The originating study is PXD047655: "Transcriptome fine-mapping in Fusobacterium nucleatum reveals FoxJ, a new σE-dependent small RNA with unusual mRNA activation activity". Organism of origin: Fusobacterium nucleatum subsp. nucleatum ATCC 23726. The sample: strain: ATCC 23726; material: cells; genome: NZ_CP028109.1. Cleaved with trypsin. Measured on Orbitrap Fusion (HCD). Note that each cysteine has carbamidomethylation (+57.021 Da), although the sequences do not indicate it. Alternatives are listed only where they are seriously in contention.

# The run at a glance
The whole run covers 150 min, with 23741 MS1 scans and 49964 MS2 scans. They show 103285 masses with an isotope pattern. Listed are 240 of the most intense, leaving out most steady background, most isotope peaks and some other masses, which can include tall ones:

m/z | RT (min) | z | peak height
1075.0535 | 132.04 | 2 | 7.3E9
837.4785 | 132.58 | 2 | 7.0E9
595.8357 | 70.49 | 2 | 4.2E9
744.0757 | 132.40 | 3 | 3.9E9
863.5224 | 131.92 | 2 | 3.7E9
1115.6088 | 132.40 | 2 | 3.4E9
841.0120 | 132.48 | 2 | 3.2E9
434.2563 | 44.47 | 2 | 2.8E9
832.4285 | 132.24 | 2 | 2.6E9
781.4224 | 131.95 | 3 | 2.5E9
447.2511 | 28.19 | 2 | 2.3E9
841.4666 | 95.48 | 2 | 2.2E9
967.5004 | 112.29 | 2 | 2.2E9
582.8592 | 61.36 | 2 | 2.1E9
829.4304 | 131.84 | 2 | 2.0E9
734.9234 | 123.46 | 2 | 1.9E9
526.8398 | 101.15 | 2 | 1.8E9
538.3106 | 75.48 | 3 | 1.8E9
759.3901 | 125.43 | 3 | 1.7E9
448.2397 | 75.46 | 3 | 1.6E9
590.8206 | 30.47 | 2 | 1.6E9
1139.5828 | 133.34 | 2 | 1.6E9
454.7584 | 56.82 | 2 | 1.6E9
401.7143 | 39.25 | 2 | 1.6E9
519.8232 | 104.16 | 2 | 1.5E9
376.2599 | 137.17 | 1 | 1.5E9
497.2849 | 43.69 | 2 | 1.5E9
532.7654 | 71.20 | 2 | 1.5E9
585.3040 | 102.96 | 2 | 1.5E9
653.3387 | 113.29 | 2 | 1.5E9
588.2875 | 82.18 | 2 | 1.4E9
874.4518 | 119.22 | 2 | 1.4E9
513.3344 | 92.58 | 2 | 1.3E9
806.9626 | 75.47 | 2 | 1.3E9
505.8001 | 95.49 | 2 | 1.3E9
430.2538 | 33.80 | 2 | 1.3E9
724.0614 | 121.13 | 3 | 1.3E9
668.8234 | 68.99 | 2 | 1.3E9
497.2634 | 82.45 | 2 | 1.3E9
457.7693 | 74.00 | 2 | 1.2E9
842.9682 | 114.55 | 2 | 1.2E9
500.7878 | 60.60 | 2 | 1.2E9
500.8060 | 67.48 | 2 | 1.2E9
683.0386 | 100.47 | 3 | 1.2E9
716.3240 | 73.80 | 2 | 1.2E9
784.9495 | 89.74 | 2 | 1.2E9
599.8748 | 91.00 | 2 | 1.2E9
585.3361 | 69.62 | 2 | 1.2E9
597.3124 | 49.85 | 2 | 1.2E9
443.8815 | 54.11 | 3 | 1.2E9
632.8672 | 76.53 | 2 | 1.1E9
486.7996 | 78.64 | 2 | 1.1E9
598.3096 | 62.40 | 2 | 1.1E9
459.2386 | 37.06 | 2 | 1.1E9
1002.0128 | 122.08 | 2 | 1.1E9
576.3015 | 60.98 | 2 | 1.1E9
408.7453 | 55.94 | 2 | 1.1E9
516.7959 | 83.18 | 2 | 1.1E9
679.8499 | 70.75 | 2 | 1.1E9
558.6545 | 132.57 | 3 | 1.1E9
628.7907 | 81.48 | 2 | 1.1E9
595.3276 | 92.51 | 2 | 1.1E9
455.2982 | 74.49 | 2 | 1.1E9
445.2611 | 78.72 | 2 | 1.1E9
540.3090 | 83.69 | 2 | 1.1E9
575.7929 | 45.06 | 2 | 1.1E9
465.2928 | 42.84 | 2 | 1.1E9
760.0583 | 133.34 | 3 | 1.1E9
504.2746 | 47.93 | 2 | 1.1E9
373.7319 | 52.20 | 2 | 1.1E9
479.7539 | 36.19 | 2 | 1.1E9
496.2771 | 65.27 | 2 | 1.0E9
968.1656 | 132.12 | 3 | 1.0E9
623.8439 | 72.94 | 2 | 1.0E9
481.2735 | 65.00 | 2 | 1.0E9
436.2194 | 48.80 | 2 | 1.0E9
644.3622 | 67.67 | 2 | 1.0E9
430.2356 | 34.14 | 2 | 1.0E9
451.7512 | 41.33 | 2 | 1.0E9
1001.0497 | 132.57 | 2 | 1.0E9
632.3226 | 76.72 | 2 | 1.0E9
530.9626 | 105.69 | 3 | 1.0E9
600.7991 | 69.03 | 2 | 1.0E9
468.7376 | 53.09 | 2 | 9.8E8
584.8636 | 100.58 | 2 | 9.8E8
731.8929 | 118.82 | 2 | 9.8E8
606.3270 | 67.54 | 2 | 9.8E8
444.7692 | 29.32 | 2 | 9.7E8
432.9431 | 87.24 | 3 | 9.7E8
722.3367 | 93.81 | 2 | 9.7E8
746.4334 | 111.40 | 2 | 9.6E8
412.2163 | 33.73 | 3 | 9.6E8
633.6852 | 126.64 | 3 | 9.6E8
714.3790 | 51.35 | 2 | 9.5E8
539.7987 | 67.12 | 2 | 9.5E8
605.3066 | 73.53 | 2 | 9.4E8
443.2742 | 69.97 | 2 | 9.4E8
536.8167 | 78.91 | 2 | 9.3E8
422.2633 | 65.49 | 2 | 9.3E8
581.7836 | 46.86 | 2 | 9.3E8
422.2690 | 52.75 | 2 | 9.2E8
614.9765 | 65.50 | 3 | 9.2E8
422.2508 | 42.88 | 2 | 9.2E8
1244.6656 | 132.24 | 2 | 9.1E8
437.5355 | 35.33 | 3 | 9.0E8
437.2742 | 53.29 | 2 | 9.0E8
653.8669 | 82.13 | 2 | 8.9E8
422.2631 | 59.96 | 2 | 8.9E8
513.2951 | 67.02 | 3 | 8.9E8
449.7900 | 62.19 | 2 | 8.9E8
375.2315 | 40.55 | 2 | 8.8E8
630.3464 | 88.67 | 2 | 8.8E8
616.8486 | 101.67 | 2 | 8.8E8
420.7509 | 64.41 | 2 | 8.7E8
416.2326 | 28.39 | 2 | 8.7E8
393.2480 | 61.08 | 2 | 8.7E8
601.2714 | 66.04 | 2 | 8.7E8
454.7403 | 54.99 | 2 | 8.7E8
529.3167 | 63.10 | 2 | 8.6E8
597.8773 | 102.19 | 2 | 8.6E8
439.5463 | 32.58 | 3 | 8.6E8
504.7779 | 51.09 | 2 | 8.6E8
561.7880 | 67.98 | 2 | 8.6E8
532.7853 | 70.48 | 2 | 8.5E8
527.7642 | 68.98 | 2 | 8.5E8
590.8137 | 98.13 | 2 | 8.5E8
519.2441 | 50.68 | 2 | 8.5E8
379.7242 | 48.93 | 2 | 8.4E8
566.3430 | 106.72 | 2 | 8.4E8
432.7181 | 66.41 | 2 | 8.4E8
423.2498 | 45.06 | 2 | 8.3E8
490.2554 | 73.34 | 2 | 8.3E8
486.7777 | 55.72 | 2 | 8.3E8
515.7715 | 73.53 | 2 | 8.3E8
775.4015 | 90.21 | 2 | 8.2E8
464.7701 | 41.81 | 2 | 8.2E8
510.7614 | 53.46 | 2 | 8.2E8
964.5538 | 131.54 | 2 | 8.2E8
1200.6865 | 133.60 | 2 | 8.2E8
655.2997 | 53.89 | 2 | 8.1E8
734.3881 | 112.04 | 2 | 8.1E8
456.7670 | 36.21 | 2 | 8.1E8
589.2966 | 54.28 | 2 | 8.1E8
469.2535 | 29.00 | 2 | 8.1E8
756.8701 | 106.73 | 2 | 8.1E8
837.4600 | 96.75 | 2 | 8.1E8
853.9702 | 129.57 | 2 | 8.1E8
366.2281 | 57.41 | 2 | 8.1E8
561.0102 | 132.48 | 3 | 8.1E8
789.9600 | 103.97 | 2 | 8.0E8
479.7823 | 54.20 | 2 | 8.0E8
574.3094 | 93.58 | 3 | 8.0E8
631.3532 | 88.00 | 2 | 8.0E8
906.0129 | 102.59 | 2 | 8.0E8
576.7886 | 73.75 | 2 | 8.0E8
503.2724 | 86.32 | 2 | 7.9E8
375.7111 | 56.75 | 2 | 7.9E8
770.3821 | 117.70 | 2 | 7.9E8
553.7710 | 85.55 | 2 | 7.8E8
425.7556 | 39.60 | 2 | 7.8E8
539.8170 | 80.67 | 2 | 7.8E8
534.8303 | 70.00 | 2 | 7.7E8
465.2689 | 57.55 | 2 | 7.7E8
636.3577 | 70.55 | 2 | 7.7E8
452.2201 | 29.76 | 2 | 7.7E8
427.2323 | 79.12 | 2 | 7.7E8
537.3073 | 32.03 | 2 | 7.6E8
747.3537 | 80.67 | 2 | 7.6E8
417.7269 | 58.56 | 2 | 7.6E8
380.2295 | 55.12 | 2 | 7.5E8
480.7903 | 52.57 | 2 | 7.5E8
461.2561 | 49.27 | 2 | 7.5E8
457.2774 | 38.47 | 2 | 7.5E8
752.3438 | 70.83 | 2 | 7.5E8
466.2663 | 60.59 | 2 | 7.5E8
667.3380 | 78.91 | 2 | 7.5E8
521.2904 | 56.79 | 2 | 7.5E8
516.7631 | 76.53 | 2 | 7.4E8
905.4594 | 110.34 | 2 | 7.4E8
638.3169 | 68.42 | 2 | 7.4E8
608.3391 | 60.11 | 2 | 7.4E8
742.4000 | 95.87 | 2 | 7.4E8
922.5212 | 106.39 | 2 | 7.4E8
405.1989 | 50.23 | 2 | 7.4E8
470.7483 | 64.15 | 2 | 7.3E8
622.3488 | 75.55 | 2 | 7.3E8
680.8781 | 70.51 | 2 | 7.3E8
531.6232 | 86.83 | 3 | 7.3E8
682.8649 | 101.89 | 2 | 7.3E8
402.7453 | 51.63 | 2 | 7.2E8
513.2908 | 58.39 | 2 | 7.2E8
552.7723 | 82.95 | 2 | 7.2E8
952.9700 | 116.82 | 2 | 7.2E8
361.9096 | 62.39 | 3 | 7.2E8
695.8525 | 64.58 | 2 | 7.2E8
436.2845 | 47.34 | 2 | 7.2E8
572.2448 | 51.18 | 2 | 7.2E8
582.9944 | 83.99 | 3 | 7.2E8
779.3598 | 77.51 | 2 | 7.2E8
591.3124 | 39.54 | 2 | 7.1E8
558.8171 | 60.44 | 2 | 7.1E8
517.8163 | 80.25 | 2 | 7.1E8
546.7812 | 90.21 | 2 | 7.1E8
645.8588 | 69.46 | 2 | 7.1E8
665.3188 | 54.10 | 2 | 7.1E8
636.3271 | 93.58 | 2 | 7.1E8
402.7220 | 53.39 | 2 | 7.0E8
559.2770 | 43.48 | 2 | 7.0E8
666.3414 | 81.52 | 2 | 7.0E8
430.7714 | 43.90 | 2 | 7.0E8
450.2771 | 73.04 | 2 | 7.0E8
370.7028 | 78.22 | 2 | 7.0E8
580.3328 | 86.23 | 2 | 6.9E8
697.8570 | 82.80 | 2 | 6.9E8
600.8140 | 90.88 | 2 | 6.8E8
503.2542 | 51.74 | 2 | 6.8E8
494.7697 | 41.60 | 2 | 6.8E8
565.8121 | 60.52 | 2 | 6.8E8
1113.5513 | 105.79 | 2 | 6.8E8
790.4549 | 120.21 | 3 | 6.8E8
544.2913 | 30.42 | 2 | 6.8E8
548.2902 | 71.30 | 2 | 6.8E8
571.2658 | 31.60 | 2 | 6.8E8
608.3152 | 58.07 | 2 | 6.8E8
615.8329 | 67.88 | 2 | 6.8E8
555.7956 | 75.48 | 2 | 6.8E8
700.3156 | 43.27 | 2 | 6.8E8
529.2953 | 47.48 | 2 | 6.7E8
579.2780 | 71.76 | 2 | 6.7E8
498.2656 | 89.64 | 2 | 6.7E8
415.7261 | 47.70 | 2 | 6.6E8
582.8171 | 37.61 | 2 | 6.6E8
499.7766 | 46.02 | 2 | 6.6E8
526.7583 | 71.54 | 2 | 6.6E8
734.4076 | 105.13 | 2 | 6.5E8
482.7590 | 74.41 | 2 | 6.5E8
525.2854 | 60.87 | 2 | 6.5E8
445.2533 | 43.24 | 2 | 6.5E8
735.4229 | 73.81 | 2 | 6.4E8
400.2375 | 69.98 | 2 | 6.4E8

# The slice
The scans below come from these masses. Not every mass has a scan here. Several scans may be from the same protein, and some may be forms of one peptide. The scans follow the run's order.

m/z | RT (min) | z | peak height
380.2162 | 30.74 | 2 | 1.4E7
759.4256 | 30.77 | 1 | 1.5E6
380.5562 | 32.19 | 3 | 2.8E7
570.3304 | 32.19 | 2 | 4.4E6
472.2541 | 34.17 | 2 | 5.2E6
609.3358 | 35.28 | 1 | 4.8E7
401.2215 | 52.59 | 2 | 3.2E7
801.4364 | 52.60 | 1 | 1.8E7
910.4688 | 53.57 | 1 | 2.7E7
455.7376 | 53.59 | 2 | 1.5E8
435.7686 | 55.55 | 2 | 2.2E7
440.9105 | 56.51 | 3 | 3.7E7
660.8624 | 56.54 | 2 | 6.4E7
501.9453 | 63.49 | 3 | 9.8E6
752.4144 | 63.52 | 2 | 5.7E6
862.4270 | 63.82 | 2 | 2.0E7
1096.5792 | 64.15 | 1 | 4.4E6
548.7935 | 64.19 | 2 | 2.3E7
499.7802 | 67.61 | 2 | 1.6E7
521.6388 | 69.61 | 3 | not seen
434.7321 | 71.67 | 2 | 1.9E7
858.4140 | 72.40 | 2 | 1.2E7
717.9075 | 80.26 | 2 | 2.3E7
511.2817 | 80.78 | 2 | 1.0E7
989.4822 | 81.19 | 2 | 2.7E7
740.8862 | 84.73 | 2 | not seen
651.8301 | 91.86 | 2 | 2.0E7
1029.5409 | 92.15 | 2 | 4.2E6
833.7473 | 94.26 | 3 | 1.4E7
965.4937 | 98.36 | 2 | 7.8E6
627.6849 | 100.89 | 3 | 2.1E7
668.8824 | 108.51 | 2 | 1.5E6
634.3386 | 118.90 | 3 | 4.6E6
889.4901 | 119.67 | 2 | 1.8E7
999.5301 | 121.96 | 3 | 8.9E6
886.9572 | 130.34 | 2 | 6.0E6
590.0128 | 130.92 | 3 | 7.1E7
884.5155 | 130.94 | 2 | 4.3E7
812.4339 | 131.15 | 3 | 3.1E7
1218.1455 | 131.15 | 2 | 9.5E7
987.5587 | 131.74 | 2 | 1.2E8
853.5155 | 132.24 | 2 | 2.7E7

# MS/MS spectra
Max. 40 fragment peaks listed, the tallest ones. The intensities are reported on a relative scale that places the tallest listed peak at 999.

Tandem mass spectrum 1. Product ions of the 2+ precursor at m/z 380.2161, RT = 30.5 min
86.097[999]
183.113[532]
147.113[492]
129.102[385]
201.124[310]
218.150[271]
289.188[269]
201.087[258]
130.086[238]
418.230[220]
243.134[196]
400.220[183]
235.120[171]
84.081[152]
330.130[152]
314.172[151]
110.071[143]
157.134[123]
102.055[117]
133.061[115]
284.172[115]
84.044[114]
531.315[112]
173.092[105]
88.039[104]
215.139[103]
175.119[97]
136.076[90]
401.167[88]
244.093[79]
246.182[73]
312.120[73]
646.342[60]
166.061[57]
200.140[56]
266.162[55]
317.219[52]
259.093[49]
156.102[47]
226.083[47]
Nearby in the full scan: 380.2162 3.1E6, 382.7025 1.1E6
Peak annotations:
147.113	y1 +K
218.150	y2 +A
289.188	y3 +A
418.230	y4 +E
531.315	y5 +I
266.162	y5++
129.102	y1-H2O
130.086	y1-NH3
200.140	y2-H2O
400.220	y4-H2O
102.055	a1
201.124	a2
173.092	int(EA-CO)
201.087	int(EA)
215.139	int(IE-CO)
243.134	int(IE)
314.172	int(IEA)
84.044	Imm-E-H2O
84.081	Imm-K-NH3
86.097	Imm-L/I
Peptide call: EVIEAAK
P(correct): 90%
Alternative assignments: LAEEAVK (5%)
The fragments do not clearly separate these candidates.

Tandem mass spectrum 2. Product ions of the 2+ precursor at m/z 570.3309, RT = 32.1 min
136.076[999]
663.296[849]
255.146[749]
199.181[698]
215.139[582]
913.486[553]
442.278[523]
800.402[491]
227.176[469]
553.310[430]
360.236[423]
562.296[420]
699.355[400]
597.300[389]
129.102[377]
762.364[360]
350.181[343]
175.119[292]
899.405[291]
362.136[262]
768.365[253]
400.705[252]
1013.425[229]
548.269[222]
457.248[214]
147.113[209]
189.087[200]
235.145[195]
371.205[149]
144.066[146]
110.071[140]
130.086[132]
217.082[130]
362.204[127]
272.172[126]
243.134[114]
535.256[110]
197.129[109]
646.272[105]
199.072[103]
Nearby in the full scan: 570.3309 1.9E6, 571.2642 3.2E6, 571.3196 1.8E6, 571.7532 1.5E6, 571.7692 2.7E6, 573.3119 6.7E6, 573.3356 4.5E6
Peak annotations:
175.119	y1 +R
360.236	y3 +GK
562.296	y5 +SD
699.355	y6 +H
350.181	y6++
800.402	y7 +T
400.705	y7++
913.486	y8 +L
457.248	y8++
227.176	b2 +LI
199.181	a2
110.071	Imm-H
Peptide call: LILTHSDGKR
P(correct): 99%
Protein: YokE-like PH domain-containing protein (HMPREF0397_1572, D5RED7)

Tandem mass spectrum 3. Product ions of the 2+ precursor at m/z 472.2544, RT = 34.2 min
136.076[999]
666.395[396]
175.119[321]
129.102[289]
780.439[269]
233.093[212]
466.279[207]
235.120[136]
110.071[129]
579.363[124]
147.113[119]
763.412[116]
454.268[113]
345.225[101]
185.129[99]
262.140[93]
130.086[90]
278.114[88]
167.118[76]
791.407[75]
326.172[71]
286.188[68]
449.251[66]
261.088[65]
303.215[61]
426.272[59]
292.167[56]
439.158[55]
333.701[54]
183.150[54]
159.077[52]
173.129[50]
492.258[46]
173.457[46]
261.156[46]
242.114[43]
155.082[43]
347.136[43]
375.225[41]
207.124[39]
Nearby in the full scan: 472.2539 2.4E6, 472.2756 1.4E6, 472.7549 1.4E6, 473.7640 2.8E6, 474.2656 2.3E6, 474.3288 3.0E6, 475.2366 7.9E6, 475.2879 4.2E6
Peak annotations:
175.119	y1 +R
303.215	y2 +K
466.279	y3 +Y
579.363	y4 +L
666.395	y5 +S
333.701	y5++
780.439	y6 +N
278.114	b2 +YN
286.188	y2-NH3
449.251	y3-NH3
763.412	y6-NH3
261.088	b2-NH3
347.136	b3-H2O
292.167	int(YK)
136.076	Imm-Y
Peptide call: YNSLYKR
P(correct): 99%
Protein: uroporphyrinogen-III C-methyltransferase (cobA, D5RAQ2)

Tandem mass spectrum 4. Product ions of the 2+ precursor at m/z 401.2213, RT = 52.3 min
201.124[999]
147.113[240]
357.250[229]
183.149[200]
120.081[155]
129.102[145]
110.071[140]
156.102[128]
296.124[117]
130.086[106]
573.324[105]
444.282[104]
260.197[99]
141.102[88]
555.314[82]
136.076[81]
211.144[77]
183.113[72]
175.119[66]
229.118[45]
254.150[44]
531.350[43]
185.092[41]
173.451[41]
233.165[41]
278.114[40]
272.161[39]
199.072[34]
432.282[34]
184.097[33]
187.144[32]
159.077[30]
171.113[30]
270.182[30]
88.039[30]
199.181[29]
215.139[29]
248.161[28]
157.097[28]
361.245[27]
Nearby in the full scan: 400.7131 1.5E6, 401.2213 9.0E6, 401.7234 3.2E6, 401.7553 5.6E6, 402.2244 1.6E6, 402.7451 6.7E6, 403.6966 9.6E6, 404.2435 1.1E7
Peak annotations:
147.113	y1 +K
260.197	y2 +I
357.250	y3 +P
444.282	y4 +S
573.324	y5 +E
229.118	b2 +DI
129.102	y1-H2O
130.086	y1-NH3
555.314	y5-H2O
88.039	a1
201.124	a2
157.097	int(SP-CO)
183.149	int(PI-CO)
185.092	int(SP)
211.144	int(PI)
Peptide call: DIESPIK
P(correct): 90%
Protein: Glycosyltransferase, group 1 family protein (HMPREF0397_1952, D5RFG7)

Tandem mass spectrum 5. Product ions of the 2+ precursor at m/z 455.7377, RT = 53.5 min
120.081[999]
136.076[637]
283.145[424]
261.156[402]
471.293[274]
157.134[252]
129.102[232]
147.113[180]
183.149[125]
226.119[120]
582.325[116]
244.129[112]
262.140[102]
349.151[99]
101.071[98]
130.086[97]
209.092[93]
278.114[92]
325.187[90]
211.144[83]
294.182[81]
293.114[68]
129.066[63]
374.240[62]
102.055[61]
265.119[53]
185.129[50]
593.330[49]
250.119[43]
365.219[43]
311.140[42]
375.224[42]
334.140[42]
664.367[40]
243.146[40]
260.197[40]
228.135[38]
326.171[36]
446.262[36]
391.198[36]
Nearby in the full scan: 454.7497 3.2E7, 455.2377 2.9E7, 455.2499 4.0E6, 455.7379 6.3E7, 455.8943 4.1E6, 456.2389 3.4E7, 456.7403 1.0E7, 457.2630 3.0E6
Peak annotations:
147.113	y1 +K
261.156	y2 +N
374.240	y3 +I
471.293	y4 +P
311.140	b2 +FY
129.102	y1-H2O
130.086	y1-NH3
243.146	y2-H2O
244.129	y2-NH3
582.325	y5-H2O
283.145	a2
183.149	int(PI-CO)
211.144	int(PI)
228.135	int(IN)
265.119	int(YE-CO)
293.114	int(YE)
325.187	int(PIN)
102.055	Imm-E
120.081	Imm-F
136.076	Imm-Y
Peptide call: FYEPINK
P(correct): 99%
Protein: Glycosyltransferase, group 1 family protein (HMPREF0397_1952, D5RFG7)

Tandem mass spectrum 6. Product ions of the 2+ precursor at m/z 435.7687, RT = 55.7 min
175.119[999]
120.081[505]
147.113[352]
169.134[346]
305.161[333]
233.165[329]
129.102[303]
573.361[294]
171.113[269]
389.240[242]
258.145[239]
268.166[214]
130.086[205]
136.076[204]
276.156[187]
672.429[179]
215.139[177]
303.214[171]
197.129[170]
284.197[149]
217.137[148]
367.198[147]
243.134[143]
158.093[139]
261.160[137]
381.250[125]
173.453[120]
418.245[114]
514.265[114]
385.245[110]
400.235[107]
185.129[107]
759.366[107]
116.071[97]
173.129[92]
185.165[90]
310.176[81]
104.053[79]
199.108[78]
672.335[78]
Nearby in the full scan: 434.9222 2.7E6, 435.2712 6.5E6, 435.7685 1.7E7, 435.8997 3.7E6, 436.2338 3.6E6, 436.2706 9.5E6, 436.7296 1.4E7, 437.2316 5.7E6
Peak annotations:
147.113	y1 +K
276.156	y2 +E
389.240	y3 +I
573.361	y5 +AI
672.429	y6 +V
385.245	y7++ +P
199.108	b2 +TP
129.102	y1-H2O
130.086	y1-NH3
258.145	y2-H2O
171.113	a2
268.166	int(PVA)
284.197	int(VAI)
381.250	int(PVAI)
Peptide call: TPVAIIEK
P(correct): 99%
Protein: uroporphyrinogen-III C-methyltransferase (cobA, D5RAQ2)

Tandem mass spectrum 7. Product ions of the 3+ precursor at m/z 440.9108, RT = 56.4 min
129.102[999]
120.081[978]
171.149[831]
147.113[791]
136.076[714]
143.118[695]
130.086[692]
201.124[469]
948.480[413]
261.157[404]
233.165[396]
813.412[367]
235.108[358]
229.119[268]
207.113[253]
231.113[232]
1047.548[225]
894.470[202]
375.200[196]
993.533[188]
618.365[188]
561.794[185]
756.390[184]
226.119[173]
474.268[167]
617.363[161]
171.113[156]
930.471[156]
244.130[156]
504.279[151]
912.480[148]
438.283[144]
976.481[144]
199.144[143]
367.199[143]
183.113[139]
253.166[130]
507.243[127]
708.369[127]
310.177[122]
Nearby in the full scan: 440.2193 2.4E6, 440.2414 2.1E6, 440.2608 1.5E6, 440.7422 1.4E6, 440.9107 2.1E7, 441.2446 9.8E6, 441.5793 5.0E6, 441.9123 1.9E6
Peak annotations:
147.113	y1 +K
310.177	y2 +Y
367.199	y3 +G
894.470	y7
993.533	y8 +V
561.794	y9++ +E
199.144	b2 +VV
129.102	y1-H2O
130.086	y1-NH3
171.149	a2
136.076	Imm-Y
Peptide call: VVEVLREEGYK
P(correct): 99%
Protein: YokE-like PH domain-containing protein (HMPREF0397_1572, D5RED7)
Likely co-fragmented peptide: GLSFVNNK (2+), giving b2 171.113, y2 261.157, y3 375.200, y4 474.268, b5 504.279, y6 708.369

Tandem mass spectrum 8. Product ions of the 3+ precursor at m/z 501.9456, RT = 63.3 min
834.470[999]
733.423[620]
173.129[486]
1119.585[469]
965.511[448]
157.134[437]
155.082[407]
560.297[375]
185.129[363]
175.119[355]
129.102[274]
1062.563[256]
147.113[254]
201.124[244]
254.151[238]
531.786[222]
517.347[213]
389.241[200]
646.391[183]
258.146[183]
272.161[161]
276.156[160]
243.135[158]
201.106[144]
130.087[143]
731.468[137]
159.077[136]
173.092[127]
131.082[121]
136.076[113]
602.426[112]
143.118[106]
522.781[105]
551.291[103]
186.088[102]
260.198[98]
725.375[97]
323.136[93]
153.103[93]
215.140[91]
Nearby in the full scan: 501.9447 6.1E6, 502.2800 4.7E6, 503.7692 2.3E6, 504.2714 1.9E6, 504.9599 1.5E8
Peak annotations:
175.119	y1 +R
517.347	y4 +TIK
646.391	y5 +E
733.423	y6 +S
834.470	y7 +T
965.511	y8 +M
1062.563	y9 +P
531.786	y9++
1119.585	y10 +G
560.297	y10++
185.129	b2 +IA
272.161	b3 +S
522.781	y9-H2O++
551.291	y10-H2O++
254.151	b3-H2O
157.134	a2
131.082	int(AS-CO)
155.082	int(GP)
159.077	int(AS)
173.129	int(SI-CO)
201.124	int(SI)
215.140	int(TI)
258.146	int(SIG)
Peptide call: IASIGPMTSETIKR
P(correct): 99%
Protein: uroporphyrinogen-III C-methyltransferase (cobA, D5RAQ2)

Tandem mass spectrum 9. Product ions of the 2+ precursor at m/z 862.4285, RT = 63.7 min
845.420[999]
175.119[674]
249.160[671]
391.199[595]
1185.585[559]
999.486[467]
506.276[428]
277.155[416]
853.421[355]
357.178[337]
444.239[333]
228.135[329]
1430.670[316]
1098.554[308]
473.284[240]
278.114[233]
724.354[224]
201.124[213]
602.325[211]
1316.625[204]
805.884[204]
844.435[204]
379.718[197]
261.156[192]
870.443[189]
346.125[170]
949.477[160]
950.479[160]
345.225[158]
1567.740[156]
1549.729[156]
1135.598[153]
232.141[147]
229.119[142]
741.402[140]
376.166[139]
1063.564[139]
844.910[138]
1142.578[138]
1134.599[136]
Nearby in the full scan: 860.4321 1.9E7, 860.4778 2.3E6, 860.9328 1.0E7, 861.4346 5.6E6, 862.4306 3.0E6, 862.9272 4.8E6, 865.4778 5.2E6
Peak annotations:
175.119	y1 +R
232.141	y2 +G
345.225	y3 +L
473.284	y4 +Q
602.325	y5 +E
444.239	y7++ +ER
724.354	y12++
805.884	y13++ +Y
277.155	b2 +LY
391.199	b3 +N
1549.729	b13
741.402	y6-NH3
870.443	y7-NH3
999.486	y8-NH3
1098.554	y9-NH3
1185.585	y10-NH3
1316.625	y11-NH3
1430.670	y12-NH3
249.160	a2
853.421	p-H2O++
201.124	int(VE-CO)
229.119	int(VE)
278.114	int(YN)
Peptide call: LYNMSVEEREQLGR
P(correct): 99%
Protein: Glycosyltransferase, group 1 family protein (HMPREF0397_1952, D5RFG7)

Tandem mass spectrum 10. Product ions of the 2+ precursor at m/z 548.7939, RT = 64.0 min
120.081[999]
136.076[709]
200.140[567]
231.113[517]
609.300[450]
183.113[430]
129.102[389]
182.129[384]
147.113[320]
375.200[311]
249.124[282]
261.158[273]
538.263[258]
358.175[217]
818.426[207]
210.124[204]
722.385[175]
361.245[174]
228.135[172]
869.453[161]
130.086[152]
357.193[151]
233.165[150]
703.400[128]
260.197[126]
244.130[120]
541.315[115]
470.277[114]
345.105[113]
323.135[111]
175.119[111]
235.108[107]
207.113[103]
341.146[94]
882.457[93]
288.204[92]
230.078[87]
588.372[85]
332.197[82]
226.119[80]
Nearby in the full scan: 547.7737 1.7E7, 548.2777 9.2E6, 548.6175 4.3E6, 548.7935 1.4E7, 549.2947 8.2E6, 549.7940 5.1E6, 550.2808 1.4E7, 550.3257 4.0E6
Peak annotations:
147.113	y1 +K
261.158	y2 +N
538.263	y4 +YN
609.300	y5 +A
869.453	y7 +FL
228.135	b2 +QV
375.200	b3 +F
722.385	b6 +LAY
129.102	y1-H2O
130.086	y1-NH3
244.130	y2-NH3
210.124	b2-H2O
357.193	b3-H2O
358.175	b3-NH3
470.277	b4-H2O
541.315	b5-H2O
818.426	b7-H2O
200.140	a2
207.113	int(AY-CO)
235.108	int(AY)
332.197	int(FLA)
120.081	Imm-F
136.076	Imm-Y
Peptide call: QVFLAYNNK
P(correct): 99%
Protein: YokE-like PH domain-containing protein (HMPREF0397_1572, D5RED7)

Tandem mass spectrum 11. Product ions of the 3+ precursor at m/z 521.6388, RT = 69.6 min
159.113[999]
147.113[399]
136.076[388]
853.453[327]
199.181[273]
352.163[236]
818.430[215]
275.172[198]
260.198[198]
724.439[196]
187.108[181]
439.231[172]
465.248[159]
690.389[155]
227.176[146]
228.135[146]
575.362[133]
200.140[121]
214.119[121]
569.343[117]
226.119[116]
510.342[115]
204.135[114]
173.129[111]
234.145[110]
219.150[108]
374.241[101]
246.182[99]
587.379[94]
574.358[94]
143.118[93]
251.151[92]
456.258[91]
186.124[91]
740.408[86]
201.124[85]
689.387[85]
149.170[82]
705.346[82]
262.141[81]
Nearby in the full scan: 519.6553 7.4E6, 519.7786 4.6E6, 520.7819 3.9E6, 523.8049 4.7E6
Peak annotations:
147.113	y1 +K
260.198	y2 +L
510.342	y4 +HI
724.439	y6 +DV
456.258	b4
569.343	b5 +I
740.408	b7 +NG
226.119	b2-NH3
439.231	b4-NH3
352.163	int(DVH)
465.248	int(DVHI)
Peptide call: KNVNINGVDVHILK
P(correct): 99%
Protein: Glycosyltransferase, group 1 family protein (HMPREF0397_1952, D5RFG7)

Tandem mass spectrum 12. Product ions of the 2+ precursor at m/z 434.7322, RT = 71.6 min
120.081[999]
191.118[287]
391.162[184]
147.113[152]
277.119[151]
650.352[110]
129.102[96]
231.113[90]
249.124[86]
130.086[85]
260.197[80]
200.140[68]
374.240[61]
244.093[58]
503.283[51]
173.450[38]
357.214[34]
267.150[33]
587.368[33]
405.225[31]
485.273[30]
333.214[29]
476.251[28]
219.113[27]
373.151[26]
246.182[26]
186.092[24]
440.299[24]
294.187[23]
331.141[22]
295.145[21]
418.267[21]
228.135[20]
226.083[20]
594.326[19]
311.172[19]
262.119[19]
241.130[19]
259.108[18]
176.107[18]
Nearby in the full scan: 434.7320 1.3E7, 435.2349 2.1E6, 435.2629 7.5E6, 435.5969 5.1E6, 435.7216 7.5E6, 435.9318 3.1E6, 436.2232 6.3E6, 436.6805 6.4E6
Peak annotations:
147.113	y1 +K
260.197	y2 +I
374.240	y3 +N
503.283	y4 +E
650.352	y5 +F
219.113	b2 +AF
129.102	y1-H2O
130.086	y1-NH3
357.214	y3-NH3
485.273	y4-H2O
191.118	a2
200.140	int(NI-CO)
226.083	int(EN-H2O)
228.135	int(NI)
244.093	int(EN)
249.124	int(FE-CO)
259.108	int(FE-H2O)
267.150	int(FF-CO)
277.119	int(FE)
295.145	int(FF)
373.151	int(FEN-H2O)
391.162	int(FEN)
120.081	Imm-F
Peptide call: AFFENIK
P(correct): 99%
Protein: uroporphyrinogen-III C-methyltransferase (cobA, D5RAQ2)

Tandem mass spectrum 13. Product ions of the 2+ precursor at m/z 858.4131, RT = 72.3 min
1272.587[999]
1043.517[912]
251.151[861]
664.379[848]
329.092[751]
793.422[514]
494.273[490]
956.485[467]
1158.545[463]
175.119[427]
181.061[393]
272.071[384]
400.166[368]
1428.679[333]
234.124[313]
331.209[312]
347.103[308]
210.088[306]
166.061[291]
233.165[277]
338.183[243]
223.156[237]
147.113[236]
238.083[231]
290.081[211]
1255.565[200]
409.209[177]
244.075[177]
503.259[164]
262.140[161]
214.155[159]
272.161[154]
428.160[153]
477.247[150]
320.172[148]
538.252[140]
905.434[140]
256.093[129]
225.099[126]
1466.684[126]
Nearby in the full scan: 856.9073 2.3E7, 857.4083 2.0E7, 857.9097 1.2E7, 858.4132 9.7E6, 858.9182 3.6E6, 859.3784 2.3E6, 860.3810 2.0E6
Peak annotations:
147.113	y1 +K
262.140	y2 +D
409.209	y3 +F
538.252	y4 +E
251.151	b2 +LH
338.183	b3 +S
320.172	b3-H2O
223.156	a2
Peptide call: LHSVNNGVDLEEFDK
P(correct): 90%
Protein: Glycosyltransferase, group 1 family protein (HMPREF0397_1952, D5RFG7)
Likely co-fragmented peptide: ECGVNDSYEGIYGVR (2+), giving y1 175.119, b2 290.081, y3 331.209, b3 347.103, y4 494.273, y6 664.379, y7 793.422, y8 956.485, y9 1043.517, y10 1158.545, y11 1272.587, y13 1428.679

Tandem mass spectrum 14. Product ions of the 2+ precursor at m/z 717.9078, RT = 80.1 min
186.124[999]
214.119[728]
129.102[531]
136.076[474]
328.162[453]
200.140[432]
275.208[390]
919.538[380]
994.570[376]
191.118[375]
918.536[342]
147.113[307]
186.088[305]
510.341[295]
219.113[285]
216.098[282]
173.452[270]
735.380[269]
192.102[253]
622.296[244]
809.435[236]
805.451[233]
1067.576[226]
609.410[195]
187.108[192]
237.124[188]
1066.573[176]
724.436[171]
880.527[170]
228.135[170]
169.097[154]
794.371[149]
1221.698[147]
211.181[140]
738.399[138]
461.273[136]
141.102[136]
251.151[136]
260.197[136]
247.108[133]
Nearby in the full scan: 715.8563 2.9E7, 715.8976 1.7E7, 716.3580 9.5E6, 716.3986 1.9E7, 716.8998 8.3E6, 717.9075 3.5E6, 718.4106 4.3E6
Compared with scan 11, this peptide measures about 128.09 Da lighter. Shared peaks include scan 11's y1, y2, y4 and y6. Moved by the same mass: scan 11's b4 to 328.162 (b3 here).
Peak annotations:
147.113	y1 +K
260.197	y2 +L
510.341	y4 +HI
609.410	y5 +V
724.436	y6 +D
880.527	y8 +GV
994.570	y9 +N
1221.698	y11 +NI
214.119	b2 +NV
328.162	b3 +N
129.102	y1-H2O
186.124	a2
Peptide call: NVNINGVDVHILK
P(correct): 99%
Protein: Glycosyltransferase, group 1 family protein (HMPREF0397_1952, D5RFG7)

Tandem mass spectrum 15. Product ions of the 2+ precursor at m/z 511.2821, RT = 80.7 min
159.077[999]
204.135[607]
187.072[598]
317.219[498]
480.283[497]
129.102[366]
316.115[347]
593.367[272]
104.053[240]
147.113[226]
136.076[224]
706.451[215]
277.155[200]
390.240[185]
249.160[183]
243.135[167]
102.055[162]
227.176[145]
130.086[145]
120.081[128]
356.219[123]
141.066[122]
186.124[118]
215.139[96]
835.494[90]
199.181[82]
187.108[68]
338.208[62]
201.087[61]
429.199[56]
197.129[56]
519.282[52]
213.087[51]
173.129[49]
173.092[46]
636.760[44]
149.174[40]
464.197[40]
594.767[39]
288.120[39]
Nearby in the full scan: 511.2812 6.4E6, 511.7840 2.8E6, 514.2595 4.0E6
Peak annotations:
147.113	y1 +K
204.135	y2 +G
317.219	y3 +L
480.283	y4 +Y
593.367	y5 +I
706.451	y6 +L
835.494	y7 +E
187.072	b2 +DA
316.115	b3 +E
429.199	b4 +L
129.102	y1-H2O
130.086	y1-NH3
186.124	y2-H2O
187.108	y2-NH3
159.077	a2
288.120	a3
173.092	int(AE-CO)
199.181	int(LI-CO)
201.087	int(AE)
215.139	int(EL-CO)
227.176	int(LI)
243.135	int(EL)
249.160	int(IY-CO)
277.155	int(IY)
338.208	int(ELI-H2O)
356.219	int(ELI)
390.240	int(LIY)
519.282	int(ELIY)
102.055	Imm-E
136.076	Imm-Y
Peptide call: DAELIYLGK
P(correct): 99%
Protein: uroporphyrinogen-III C-methyltransferase (cobA, D5RAQ2)

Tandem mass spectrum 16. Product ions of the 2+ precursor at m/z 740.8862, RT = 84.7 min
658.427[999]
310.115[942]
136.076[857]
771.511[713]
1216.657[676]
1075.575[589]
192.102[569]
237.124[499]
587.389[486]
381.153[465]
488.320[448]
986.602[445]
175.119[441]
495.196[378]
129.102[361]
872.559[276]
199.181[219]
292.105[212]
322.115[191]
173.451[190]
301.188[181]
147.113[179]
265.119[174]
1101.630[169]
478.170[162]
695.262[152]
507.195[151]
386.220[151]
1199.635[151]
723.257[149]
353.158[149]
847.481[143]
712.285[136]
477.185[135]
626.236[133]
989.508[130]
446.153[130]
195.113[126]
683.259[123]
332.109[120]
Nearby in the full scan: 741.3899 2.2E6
Peak annotations: none
Peptide call: unassigned

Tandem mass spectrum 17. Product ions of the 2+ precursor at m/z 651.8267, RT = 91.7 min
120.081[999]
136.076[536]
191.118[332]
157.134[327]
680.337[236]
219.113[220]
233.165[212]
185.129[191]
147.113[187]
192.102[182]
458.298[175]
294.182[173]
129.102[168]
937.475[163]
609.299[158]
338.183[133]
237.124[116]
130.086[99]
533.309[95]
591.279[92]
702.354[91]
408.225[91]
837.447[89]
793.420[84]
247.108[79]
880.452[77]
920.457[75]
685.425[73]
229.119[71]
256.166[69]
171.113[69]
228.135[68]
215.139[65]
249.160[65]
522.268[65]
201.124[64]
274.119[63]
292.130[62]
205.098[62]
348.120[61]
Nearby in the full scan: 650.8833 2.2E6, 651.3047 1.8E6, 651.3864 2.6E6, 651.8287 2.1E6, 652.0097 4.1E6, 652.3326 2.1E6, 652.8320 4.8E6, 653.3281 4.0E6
Peak annotations:
147.113	y1 +K
294.182	y2 +F
408.225	y3 +N
522.268	y4 +N
609.299	y5 +S
680.337	y6 +A
793.420	y7 +L
880.452	y8 +S
937.475	y9 +G
219.113	b2 +FA
129.102	y1-H2O
130.086	y1-NH3
191.118	a2
338.183	a3
157.134	int(LA-CO)
185.129	int(LA)
201.124	int(SL)
205.098	int(FG)
274.119	int(FGS-H2O)
292.130	int(FGS)
120.081	Imm-F
Peptide call: FAFGSLASNNFK
P(correct): 99%
Protein: YokE-like PH domain-containing protein (HMPREF0397_1572, D5RED7)

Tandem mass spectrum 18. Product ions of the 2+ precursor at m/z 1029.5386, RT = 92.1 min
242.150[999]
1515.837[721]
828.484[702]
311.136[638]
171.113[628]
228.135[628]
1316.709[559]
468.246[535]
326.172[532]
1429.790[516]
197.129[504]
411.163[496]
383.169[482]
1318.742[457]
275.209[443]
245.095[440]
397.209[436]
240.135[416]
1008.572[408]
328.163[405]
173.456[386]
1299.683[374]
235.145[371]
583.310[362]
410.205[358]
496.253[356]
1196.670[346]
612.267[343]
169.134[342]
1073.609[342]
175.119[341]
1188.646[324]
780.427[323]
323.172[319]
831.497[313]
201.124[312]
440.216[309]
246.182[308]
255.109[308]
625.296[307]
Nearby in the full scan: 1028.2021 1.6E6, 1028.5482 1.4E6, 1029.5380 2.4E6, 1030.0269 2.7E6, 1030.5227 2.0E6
Peak annotations:
275.209	y2 +KK
831.497	y7
1073.609	y9 +EI
1188.646	y10 +D
1316.709	y11 +Q
1429.790	y12 +I
1299.683	y11-NH3
255.109	b3-H2O
612.267	b7-NH3
Peptide call: GNTEGGLIQDEINETLVKK
P(correct): 90%
Protein: uroporphyrinogen-III C-methyltransferase (cobA, D5RAQ2)

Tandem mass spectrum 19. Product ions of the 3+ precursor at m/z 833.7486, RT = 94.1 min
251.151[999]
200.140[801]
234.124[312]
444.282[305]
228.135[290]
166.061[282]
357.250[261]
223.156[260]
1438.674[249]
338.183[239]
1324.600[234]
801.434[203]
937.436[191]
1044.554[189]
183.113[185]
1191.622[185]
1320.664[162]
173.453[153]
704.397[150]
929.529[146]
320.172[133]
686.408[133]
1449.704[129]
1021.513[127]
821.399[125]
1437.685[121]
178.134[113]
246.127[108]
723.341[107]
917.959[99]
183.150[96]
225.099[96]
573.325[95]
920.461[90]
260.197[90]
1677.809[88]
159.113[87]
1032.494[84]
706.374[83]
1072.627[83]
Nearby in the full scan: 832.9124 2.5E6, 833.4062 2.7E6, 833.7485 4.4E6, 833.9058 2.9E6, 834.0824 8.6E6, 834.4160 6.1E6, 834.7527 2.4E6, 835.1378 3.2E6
Against scan 4, the neutral mass is about 1697.80 Da heavier. Shared peaks include scan 4's y2, y3, y4 and y5.
Peak annotations:
260.197	y2 +IK
357.250	y3 +P
444.282	y4 +S
573.325	y5 +E
686.408	y6 +I
801.434	y7 +D
929.529	y8 +K
1044.554	y9 +D
1191.622	y10 +F
1320.664	y11 +E
1449.704	y12 +E
1677.809	y14 +DL
251.151	b2 +LH
338.183	b3 +S
723.341	b7
937.436	b9 +VD
320.172	b3-H2O
223.156	a2
225.099	int(HS)
Peptide call: LHSVNN[Deamidated]GVDLEEFDKDIESPIK
P(correct): 70%
Alternative assignments: LHSVN[Deamidated]NGVDLEEFDKDIESPIK (15%)
The peaks do not settle the modification site.
Protein: Glycosyltransferase, group 1 family protein (HMPREF0397_1952, D5RFG7)

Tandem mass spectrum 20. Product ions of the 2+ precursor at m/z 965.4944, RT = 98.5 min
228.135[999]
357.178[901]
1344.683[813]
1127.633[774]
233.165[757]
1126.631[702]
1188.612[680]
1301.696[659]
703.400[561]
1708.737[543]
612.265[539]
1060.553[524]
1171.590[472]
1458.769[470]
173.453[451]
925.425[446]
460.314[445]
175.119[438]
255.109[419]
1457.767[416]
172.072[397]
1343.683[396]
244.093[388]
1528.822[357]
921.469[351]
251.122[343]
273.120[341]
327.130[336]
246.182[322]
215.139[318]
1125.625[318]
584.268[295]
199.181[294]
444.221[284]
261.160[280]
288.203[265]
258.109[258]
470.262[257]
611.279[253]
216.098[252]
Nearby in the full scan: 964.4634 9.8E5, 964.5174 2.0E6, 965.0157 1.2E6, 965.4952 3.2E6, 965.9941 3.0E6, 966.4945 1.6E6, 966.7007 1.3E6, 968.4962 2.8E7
Against scan 18, the neutral mass is about 128.09 Da lighter. Shifted by that mass: scan 18's y7 to 703.400 (y6 here), y10 to 1060.553 (y9 here), y11 to 1188.612 (y10 here), y12 to 1301.696 (y11 here).
Peak annotations:
246.182	y2 +VK
460.314	y4 +TL
703.400	y6 +NE
1060.553	y9 +DEI
1188.612	y10 +Q
1301.696	y11 +I
1528.822	y14 +GGL
172.072	b2 +GN
273.120	b3 +T
1171.590	y10-NH3
255.109	b3-H2O
611.279	b7-H2O
612.265	b7-NH3
228.135	int(GGL)
244.093	int(EGG)
357.178	int(IQD)
470.262	int(LIQD)
Peptide call: GNTEGGLIQDEINETLVK
P(correct): 99%
Protein: uroporphyrinogen-III C-methyltransferase (cobA, D5RAQ2)

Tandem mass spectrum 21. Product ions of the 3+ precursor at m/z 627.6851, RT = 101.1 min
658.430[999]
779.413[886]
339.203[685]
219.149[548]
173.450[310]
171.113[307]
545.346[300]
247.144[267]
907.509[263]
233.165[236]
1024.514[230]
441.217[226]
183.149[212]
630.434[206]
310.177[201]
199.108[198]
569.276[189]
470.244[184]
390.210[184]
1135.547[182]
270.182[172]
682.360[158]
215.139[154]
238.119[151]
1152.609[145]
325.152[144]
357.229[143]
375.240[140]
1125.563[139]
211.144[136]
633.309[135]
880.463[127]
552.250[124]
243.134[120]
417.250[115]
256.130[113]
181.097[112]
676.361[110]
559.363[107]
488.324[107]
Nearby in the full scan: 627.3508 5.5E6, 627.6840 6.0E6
Peak annotations: none
Peptide call: none found
A peptide near this m/z would explain some peaks: KFVLGLPTGSTPLQMYK (3+), giving y2 310.177, b3 375.240, y3 441.217, b4 488.324, b5 545.346, y4 569.276, b6 658.430, y5 682.360, y6 779.413, y7 880.463, y9 1024.514, y10 1125.563

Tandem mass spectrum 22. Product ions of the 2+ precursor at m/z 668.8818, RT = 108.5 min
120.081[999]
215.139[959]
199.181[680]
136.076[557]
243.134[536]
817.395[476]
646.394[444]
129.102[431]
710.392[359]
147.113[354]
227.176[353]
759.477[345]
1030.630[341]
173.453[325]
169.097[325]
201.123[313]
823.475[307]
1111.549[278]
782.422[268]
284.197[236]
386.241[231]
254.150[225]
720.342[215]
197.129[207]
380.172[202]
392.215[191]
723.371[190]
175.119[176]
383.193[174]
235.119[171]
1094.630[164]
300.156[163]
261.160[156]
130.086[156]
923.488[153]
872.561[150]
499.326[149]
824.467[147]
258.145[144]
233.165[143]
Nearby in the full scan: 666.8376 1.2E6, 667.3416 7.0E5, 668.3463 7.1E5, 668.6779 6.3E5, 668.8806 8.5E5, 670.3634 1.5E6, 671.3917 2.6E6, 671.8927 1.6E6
Peak annotations:
147.113	y1 +K
710.392	y6
823.475	y7 +I
1094.630	y10 +GTL
243.134	b2 +LE
300.156	b3 +G
129.102	y1-H2O
130.086	y1-NH3
386.241	y4-CH4SO
499.326	y5-CH4SO
646.394	y6-CH4SO
759.477	y7-CH4SO
872.561	y8-CH4SO
1030.630	y10-CH4SO
383.193	b4-H2O
215.139	a2
120.081	Imm-F
Peptide call: LEGTLIFLM[Oxidation]GVK
P(correct): 90%
Protein: uroporphyrinogen-III C-methyltransferase (cobA, D5RAQ2)

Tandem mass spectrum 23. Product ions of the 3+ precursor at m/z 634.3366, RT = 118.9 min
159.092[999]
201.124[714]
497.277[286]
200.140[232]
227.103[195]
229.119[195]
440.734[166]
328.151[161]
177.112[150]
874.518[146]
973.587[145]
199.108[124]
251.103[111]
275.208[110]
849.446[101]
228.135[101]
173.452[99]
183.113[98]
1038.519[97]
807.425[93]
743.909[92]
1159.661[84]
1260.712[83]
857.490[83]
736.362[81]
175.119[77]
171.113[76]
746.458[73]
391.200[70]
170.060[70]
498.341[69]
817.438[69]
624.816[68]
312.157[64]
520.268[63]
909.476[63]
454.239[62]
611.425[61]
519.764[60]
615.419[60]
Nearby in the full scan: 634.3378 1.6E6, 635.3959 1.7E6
Peak annotations:
275.208	y2 +KK
615.419	y5 +NII
746.458	y6 +M
874.518	y7 +Q
973.587	y8 +V
1159.661	y9 +W
1260.712	y10 +T
743.909	y12++ +PE
229.119	b2 +DL
857.490	y7-NH3
201.124	a2
199.108	int(PE-CO)
200.140	int(VQ-CO)
227.103	int(PE)
228.135	int(VQ)
328.151	int(PET)
159.092	Imm-W
Peptide call: DLWPETWVQMNIIKK
P(correct): 99%
Protein: Glycosyltransferase, group 1 family protein (HMPREF0397_1952, D5RFG7)

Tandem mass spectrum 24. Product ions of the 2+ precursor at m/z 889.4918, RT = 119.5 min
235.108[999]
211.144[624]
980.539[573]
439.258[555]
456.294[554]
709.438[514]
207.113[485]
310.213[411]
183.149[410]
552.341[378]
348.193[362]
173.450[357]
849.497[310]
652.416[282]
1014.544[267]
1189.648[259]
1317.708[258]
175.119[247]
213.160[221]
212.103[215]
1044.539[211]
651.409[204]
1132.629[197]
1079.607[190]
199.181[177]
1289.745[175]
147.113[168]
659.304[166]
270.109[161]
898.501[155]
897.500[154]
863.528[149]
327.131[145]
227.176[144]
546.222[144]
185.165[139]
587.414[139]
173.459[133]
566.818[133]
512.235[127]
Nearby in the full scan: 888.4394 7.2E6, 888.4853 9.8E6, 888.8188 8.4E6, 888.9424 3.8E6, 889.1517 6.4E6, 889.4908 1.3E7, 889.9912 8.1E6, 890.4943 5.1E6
Peak annotations:
147.113	y1 +K
587.414	y5
863.528	y7 +FE
1132.629	y10 +PGD
566.818	y10++
1189.648	y11 +G
1317.708	y13 +GA
235.108	b2 +AY
348.193	b3 +I
207.113	a2
212.103	int(GPG)
270.109	int(PGD)
327.131	int(GPGD)
546.222	int(PGDFE)
659.304	int(PGDFEL)
Peptide call: AYIIGAGPGDFELLTLK
P(correct): 50%
Alternative assignments: AYIIGAGPGDFELLTIK (50%)
Leucine and isoleucine cannot be told apart here.
Protein: uroporphyrinogen-III C-methyltransferase (cobA, D5RAQ2)

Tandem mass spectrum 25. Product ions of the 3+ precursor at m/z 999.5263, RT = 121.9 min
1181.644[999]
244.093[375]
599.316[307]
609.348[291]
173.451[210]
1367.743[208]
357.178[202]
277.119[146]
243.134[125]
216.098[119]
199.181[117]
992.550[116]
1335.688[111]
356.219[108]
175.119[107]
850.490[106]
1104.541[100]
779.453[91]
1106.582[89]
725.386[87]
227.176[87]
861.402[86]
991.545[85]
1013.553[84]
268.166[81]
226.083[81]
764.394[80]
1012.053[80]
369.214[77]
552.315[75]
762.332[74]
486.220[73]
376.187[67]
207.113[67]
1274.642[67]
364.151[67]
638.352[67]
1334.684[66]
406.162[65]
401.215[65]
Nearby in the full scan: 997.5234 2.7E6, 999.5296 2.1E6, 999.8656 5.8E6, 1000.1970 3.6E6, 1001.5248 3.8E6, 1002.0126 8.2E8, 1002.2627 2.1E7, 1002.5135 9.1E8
Peak annotations:
175.119	y1 +R
609.348	y5
779.453	y7 +GI
850.490	y8 +A
1013.553	y9 +Y
1181.644	y11 +PA
1367.743	y13 +SV
1012.053	y20++
244.093	b2 +NE
357.178	b3 +I
486.220	b4 +E
762.332	b6 +FE
861.402	b7 +V
226.083	b2-H2O
216.098	a2
243.134	int(EI)
268.166	int(IPG)
277.119	int(EF)
369.214	int(PGIT)
376.187	int(FEV)
406.162	int(EFE)
Peptide call: NEIEFEVIPGITSSISVPAYAGIPVTHR
P(correct): 99%
Protein: uroporphyrinogen-III C-methyltransferase (cobA, D5RAQ2)

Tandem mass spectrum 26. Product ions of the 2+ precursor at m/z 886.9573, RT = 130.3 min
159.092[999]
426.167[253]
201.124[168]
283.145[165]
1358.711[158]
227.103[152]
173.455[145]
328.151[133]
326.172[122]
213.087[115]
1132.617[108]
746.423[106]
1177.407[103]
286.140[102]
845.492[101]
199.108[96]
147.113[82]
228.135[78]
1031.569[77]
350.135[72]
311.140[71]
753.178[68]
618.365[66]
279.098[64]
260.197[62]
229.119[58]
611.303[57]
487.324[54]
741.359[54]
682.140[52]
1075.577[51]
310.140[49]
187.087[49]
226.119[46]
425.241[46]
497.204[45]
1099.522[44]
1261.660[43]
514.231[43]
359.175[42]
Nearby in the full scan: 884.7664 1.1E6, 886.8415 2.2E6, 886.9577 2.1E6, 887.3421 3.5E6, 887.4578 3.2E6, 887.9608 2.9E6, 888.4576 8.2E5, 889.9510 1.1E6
Compared with scan 23, this peptide measures about 128.09 Da lighter. Recurring here: that scan's b2. Shifted by that mass: that scan's y5 to 487.324 (y4 here), y6 to 618.365 (y5 here), y7 to 746.423 (y6 here), y8 to 845.492 (y7 here), y9 to 1031.569 (y8 here).
Peak annotations:
147.113	y1 +K
260.197	y2 +I
487.324	y4 +NI
618.365	y5 +M
746.423	y6 +Q
845.492	y7 +V
1031.569	y8 +W
1132.617	y9 +T
1261.660	y10 +E
1358.711	y11 +P
229.119	b2 +DL
201.124	a2
199.108	int(PE-CO)
227.103	int(PE)
228.135	int(VQ)
310.140	int(PET-H2O)
328.151	int(PET)
359.175	int(VQM)
514.231	int(WPET)
741.359	int(PETWVQ)
159.092	Imm-W
Peptide call: DLWPETWVQMNIIK
P(correct): 99%
Protein: Glycosyltransferase, group 1 family protein (HMPREF0397_1952, D5RFG7)

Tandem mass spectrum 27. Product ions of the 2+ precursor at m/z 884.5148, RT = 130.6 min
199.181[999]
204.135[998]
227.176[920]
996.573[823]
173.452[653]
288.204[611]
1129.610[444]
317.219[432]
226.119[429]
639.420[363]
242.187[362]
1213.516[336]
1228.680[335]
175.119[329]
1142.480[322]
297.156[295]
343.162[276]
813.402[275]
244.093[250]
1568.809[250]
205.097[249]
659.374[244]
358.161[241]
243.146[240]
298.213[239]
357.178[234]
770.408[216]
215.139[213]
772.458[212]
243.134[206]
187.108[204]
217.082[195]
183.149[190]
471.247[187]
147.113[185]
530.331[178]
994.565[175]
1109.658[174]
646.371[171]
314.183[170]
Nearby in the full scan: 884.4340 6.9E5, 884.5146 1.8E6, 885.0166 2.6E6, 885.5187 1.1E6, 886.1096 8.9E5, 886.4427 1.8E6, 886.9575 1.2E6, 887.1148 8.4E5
Peak annotations:
204.135	y2 +KG
317.219	y3 +L
530.331	y5 +NV
659.374	y6 +E
772.458	y7 +I
1129.610	y10 +DEI
1228.680	y11 +V
227.176	b2 +IL
298.213	b3 +A
639.420	b6 +NKV
996.573	b9 +DEI
1109.658	b10 +I
187.108	y2-NH3
199.181	a2
215.139	int(EI-CO)
242.187	int(LK)
243.134	int(EI)
243.146	int(NK)
244.093	int(EN)
314.183	int(ANK)
343.162	int(ENV)
357.178	int(IEN)
358.161	int(DEI)
471.247	int(DEII)
Peptide call: ILANKVDEIIENVLKG
P(correct): 99%
Protein: Glycosyltransferase, group 1 family protein (HMPREF0397_1952, D5RFG7)

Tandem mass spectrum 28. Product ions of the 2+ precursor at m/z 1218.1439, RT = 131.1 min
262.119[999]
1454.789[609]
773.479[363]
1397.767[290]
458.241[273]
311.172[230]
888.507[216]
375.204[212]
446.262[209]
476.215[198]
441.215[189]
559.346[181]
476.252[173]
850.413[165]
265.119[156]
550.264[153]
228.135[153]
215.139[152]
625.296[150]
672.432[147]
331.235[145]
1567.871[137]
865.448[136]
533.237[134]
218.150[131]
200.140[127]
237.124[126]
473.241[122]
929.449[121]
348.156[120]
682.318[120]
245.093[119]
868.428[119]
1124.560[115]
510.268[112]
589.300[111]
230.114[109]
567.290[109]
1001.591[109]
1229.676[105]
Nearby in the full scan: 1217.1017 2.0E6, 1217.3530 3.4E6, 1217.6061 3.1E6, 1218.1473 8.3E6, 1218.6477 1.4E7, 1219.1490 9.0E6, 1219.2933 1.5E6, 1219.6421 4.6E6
Peak annotations:
218.150	y2 +AK
331.235	y3 +L
446.262	y4 +D
559.346	y5 +L
672.432	y6 +L
773.479	y7 +T
888.507	y8 +D
1001.591	y9 +L
1229.676	y11 +NN
1397.767	y13 +PA
1454.789	y14 +G
1567.871	y15 +I
262.119	b2 +FN
375.204	b3 +I
476.252	b4 +T
868.428	b8
200.140	y2-H2O
245.093	b2-NH3
458.241	b4-H2O
850.413	b8-H2O
215.139	int(IT)
228.135	int(NI)
230.114	int(TGA)
237.124	int(TY-CO)
265.119	int(TY)
510.268	int(PANNL)
625.296	int(PANNLD)
Peptide call: FNITYTGAIGPANNLDTLLDLAK
P(correct): 99%
Protein: Glycosyltransferase, group 1 family protein (HMPREF0397_1952, D5RFG7)

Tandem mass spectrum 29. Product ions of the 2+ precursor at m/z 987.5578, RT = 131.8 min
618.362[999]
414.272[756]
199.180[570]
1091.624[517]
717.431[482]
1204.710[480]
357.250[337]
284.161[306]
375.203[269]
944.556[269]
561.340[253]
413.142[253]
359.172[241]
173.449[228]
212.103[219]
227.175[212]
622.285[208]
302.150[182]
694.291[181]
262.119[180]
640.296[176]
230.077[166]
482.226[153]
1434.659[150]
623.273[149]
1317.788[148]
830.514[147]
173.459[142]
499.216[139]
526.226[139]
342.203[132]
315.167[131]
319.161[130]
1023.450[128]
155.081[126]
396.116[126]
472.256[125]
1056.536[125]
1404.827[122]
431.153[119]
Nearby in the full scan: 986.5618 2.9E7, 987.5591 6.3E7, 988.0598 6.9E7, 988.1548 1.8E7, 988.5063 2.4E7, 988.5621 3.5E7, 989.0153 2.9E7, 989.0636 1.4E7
Peak annotations:
357.250	y3 +PLK
414.272	y4 +G
561.340	y5 +F
618.362	y6 +G
717.431	y7 +V
830.514	y8 +I
944.556	y9 +N
1091.624	y10 +F
1204.710	y11 +I
1317.788	y12 +I
1404.827	y13 +S
227.175	b2 +LI
342.203	b3 +D
640.296	b6-NH3
199.180	a2
155.081	int(GP)
230.077	int(DN)
262.119	int(FN)
302.150	int(FGP)
315.167	int(NSI)
359.172	int(GFGP)
375.203	int(IFN)
431.153	int(DNNS)
Peptide call: LIDNNSIIFNIVGFGPLK
P(correct): 99%
Protein: Glycosyltransferase, group 1 family protein (HMPREF0397_1952, D5RFG7)

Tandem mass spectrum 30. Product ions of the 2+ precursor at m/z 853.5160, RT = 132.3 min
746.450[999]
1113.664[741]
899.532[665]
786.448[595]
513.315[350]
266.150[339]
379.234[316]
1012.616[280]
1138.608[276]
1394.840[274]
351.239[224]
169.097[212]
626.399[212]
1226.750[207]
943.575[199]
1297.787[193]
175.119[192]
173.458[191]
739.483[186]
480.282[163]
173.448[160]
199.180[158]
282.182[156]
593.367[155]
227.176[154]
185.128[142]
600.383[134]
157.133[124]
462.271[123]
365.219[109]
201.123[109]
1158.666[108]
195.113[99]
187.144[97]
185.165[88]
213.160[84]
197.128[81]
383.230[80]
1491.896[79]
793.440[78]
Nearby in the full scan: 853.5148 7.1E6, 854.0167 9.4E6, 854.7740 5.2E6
Peak annotations:
175.119	y1 +R
600.383	y5
786.448	y7 +GE
899.532	y8 +I
1012.616	y9 +I
1113.664	y10 +T
1226.750	y11 +I
1297.787	y12 +A
1394.840	y13 +P
1491.896	y14 +P
746.450	y14++
480.282	b5
593.367	b6 +I
197.128	b2-H2O
462.271	b5-H2O
187.144	a2
157.133	int(AI-CO)
169.097	int(PA)
185.128	int(AI)
195.113	int(PP)
199.180	int(II-CO)
227.176	int(II)
266.150	int(PPA)
282.182	int(PAI)
379.234	int(PPAI)
383.230	int(PAIT)
Peptide call: ITPPAITIIGEVVNLR
P(correct): 99%
Protein: uroporphyrinogen-III C-methyltransferase (cobA, D5RAQ2)

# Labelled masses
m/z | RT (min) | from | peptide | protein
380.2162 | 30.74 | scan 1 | EVIEAAK | -
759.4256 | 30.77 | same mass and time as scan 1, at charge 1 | EVIEAAK | -
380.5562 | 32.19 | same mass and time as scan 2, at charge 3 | LILTHSDGKR | YokE-like PH domain-containing protein (D5RED7)
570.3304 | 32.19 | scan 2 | LILTHSDGKR | YokE-like PH domain-containing protein (D5RED7)
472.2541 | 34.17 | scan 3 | YNSLYKR | cobA
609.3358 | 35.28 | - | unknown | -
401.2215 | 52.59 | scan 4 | DIESPIK | Glycosyltransferase, group 1 family protein (D5RFG7)
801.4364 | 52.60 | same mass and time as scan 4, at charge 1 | DIESPIK | Glycosyltransferase, group 1 family protein (D5RFG7)
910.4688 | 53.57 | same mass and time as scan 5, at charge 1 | FYEPINK | Glycosyltransferase, group 1 family protein (D5RFG7)
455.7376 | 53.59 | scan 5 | FYEPINK | Glycosyltransferase, group 1 family protein (D5RFG7)
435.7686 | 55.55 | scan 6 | TPVAIIEK | cobA
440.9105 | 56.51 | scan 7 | VVEVLREEGYK | YokE-like PH domain-containing protein (D5RED7)
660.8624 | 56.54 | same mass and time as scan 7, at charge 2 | VVEVLREEGYK | YokE-like PH domain-containing protein (D5RED7)
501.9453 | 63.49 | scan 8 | IASIGPMTSETIKR | cobA
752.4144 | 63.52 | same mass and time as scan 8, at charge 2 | IASIGPMTSETIKR | cobA
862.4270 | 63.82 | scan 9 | LYNMSVEEREQLGR | Glycosyltransferase, group 1 family protein (D5RFG7)
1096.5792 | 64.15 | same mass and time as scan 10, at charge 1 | QVFLAYNNK | YokE-like PH domain-containing protein (D5RED7)
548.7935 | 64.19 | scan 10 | QVFLAYNNK | YokE-like PH domain-containing protein (D5RED7)
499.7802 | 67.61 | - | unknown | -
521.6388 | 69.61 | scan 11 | KNVNINGVDVHILK | Glycosyltransferase, group 1 family protein (D5RFG7)
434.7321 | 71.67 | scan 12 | AFFENIK | cobA
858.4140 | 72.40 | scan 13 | LHSVNNGVDLEEFDK | Glycosyltransferase, group 1 family protein (D5RFG7)
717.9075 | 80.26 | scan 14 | NVNINGVDVHILK | Glycosyltransferase, group 1 family protein (D5RFG7)
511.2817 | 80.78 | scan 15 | DAELIYLGK | cobA
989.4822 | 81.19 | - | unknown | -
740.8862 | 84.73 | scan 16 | unknown | -
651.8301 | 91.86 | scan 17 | FAFGSLASNNFK | YokE-like PH domain-containing protein (D5RED7)
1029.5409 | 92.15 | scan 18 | GNTEGGLIQDEINETLVKK | cobA
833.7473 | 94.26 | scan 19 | LHSVNN[Deamidated]GVDLEEFDKDIESPIK (site uncertain) | Glycosyltransferase, group 1 family protein (D5RFG7)
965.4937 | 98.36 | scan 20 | GNTEGGLIQDEINETLVK | cobA
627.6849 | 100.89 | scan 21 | unknown | -
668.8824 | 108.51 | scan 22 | LEGTLIFLM[Oxidation]GVK | cobA
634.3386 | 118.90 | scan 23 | DLWPETWVQMNIIKK | Glycosyltransferase, group 1 family protein (D5RFG7)
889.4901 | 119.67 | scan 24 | AYIIGAGPGDFELLTLK (I or L uncertain) | cobA
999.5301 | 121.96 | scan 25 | NEIEFEVIPGITSSISVPAYAGIPVTHR | cobA
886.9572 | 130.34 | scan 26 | DLWPETWVQMNIIK | Glycosyltransferase, group 1 family protein (D5RFG7)
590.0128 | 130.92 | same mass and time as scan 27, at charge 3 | ILANKVDEIIENVLKG | Glycosyltransferase, group 1 family protein (D5RFG7)
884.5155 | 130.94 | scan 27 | ILANKVDEIIENVLKG | Glycosyltransferase, group 1 family protein (D5RFG7)
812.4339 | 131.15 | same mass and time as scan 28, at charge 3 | FNITYTGAIGPANNLDTLLDLAK | Glycosyltransferase, group 1 family protein (D5RFG7)
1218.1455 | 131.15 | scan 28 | FNITYTGAIGPANNLDTLLDLAK | Glycosyltransferase, group 1 family protein (D5RFG7)
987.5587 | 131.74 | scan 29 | LIDNNSIIFNIVGFGPLK | Glycosyltransferase, group 1 family protein (D5RFG7)
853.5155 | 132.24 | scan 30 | ITPPAITIIGEVVNLR | cobA

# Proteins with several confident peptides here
- Scans 2, 7, 10 and 17: 4 peptides of YokE-like PH domain-containing protein (HMPREF0397_1572, D5RED7). These scans cover residues 7-17, 43-51, 92-101 and 109-120 of its 127 residues.
- Scans 3, 6, 8, 12, 15, 18, 20, 22, 24, 25 and 30: 11 peptides of uroporphyrinogen-III C-methyltransferase (cobA, D5RAQ2). These scans cover residues 6-22, 50-77, 108-135, 163-174, 192-199, 224-239, 311-317, 386-392 and 449-462 of its 485 residues.
- Scans 4, 5, 9, 11, 13, 14, 19, 23, 26, 27, 28 and 29: 12 peptides of Glycosyltransferase, group 1 family protein (HMPREF0397_1952, D5RFG7). These scans cover residues 60-73, 138-152, 194-215, 221-261, 278-284, 361-374 and 388-403 of its 403 residues.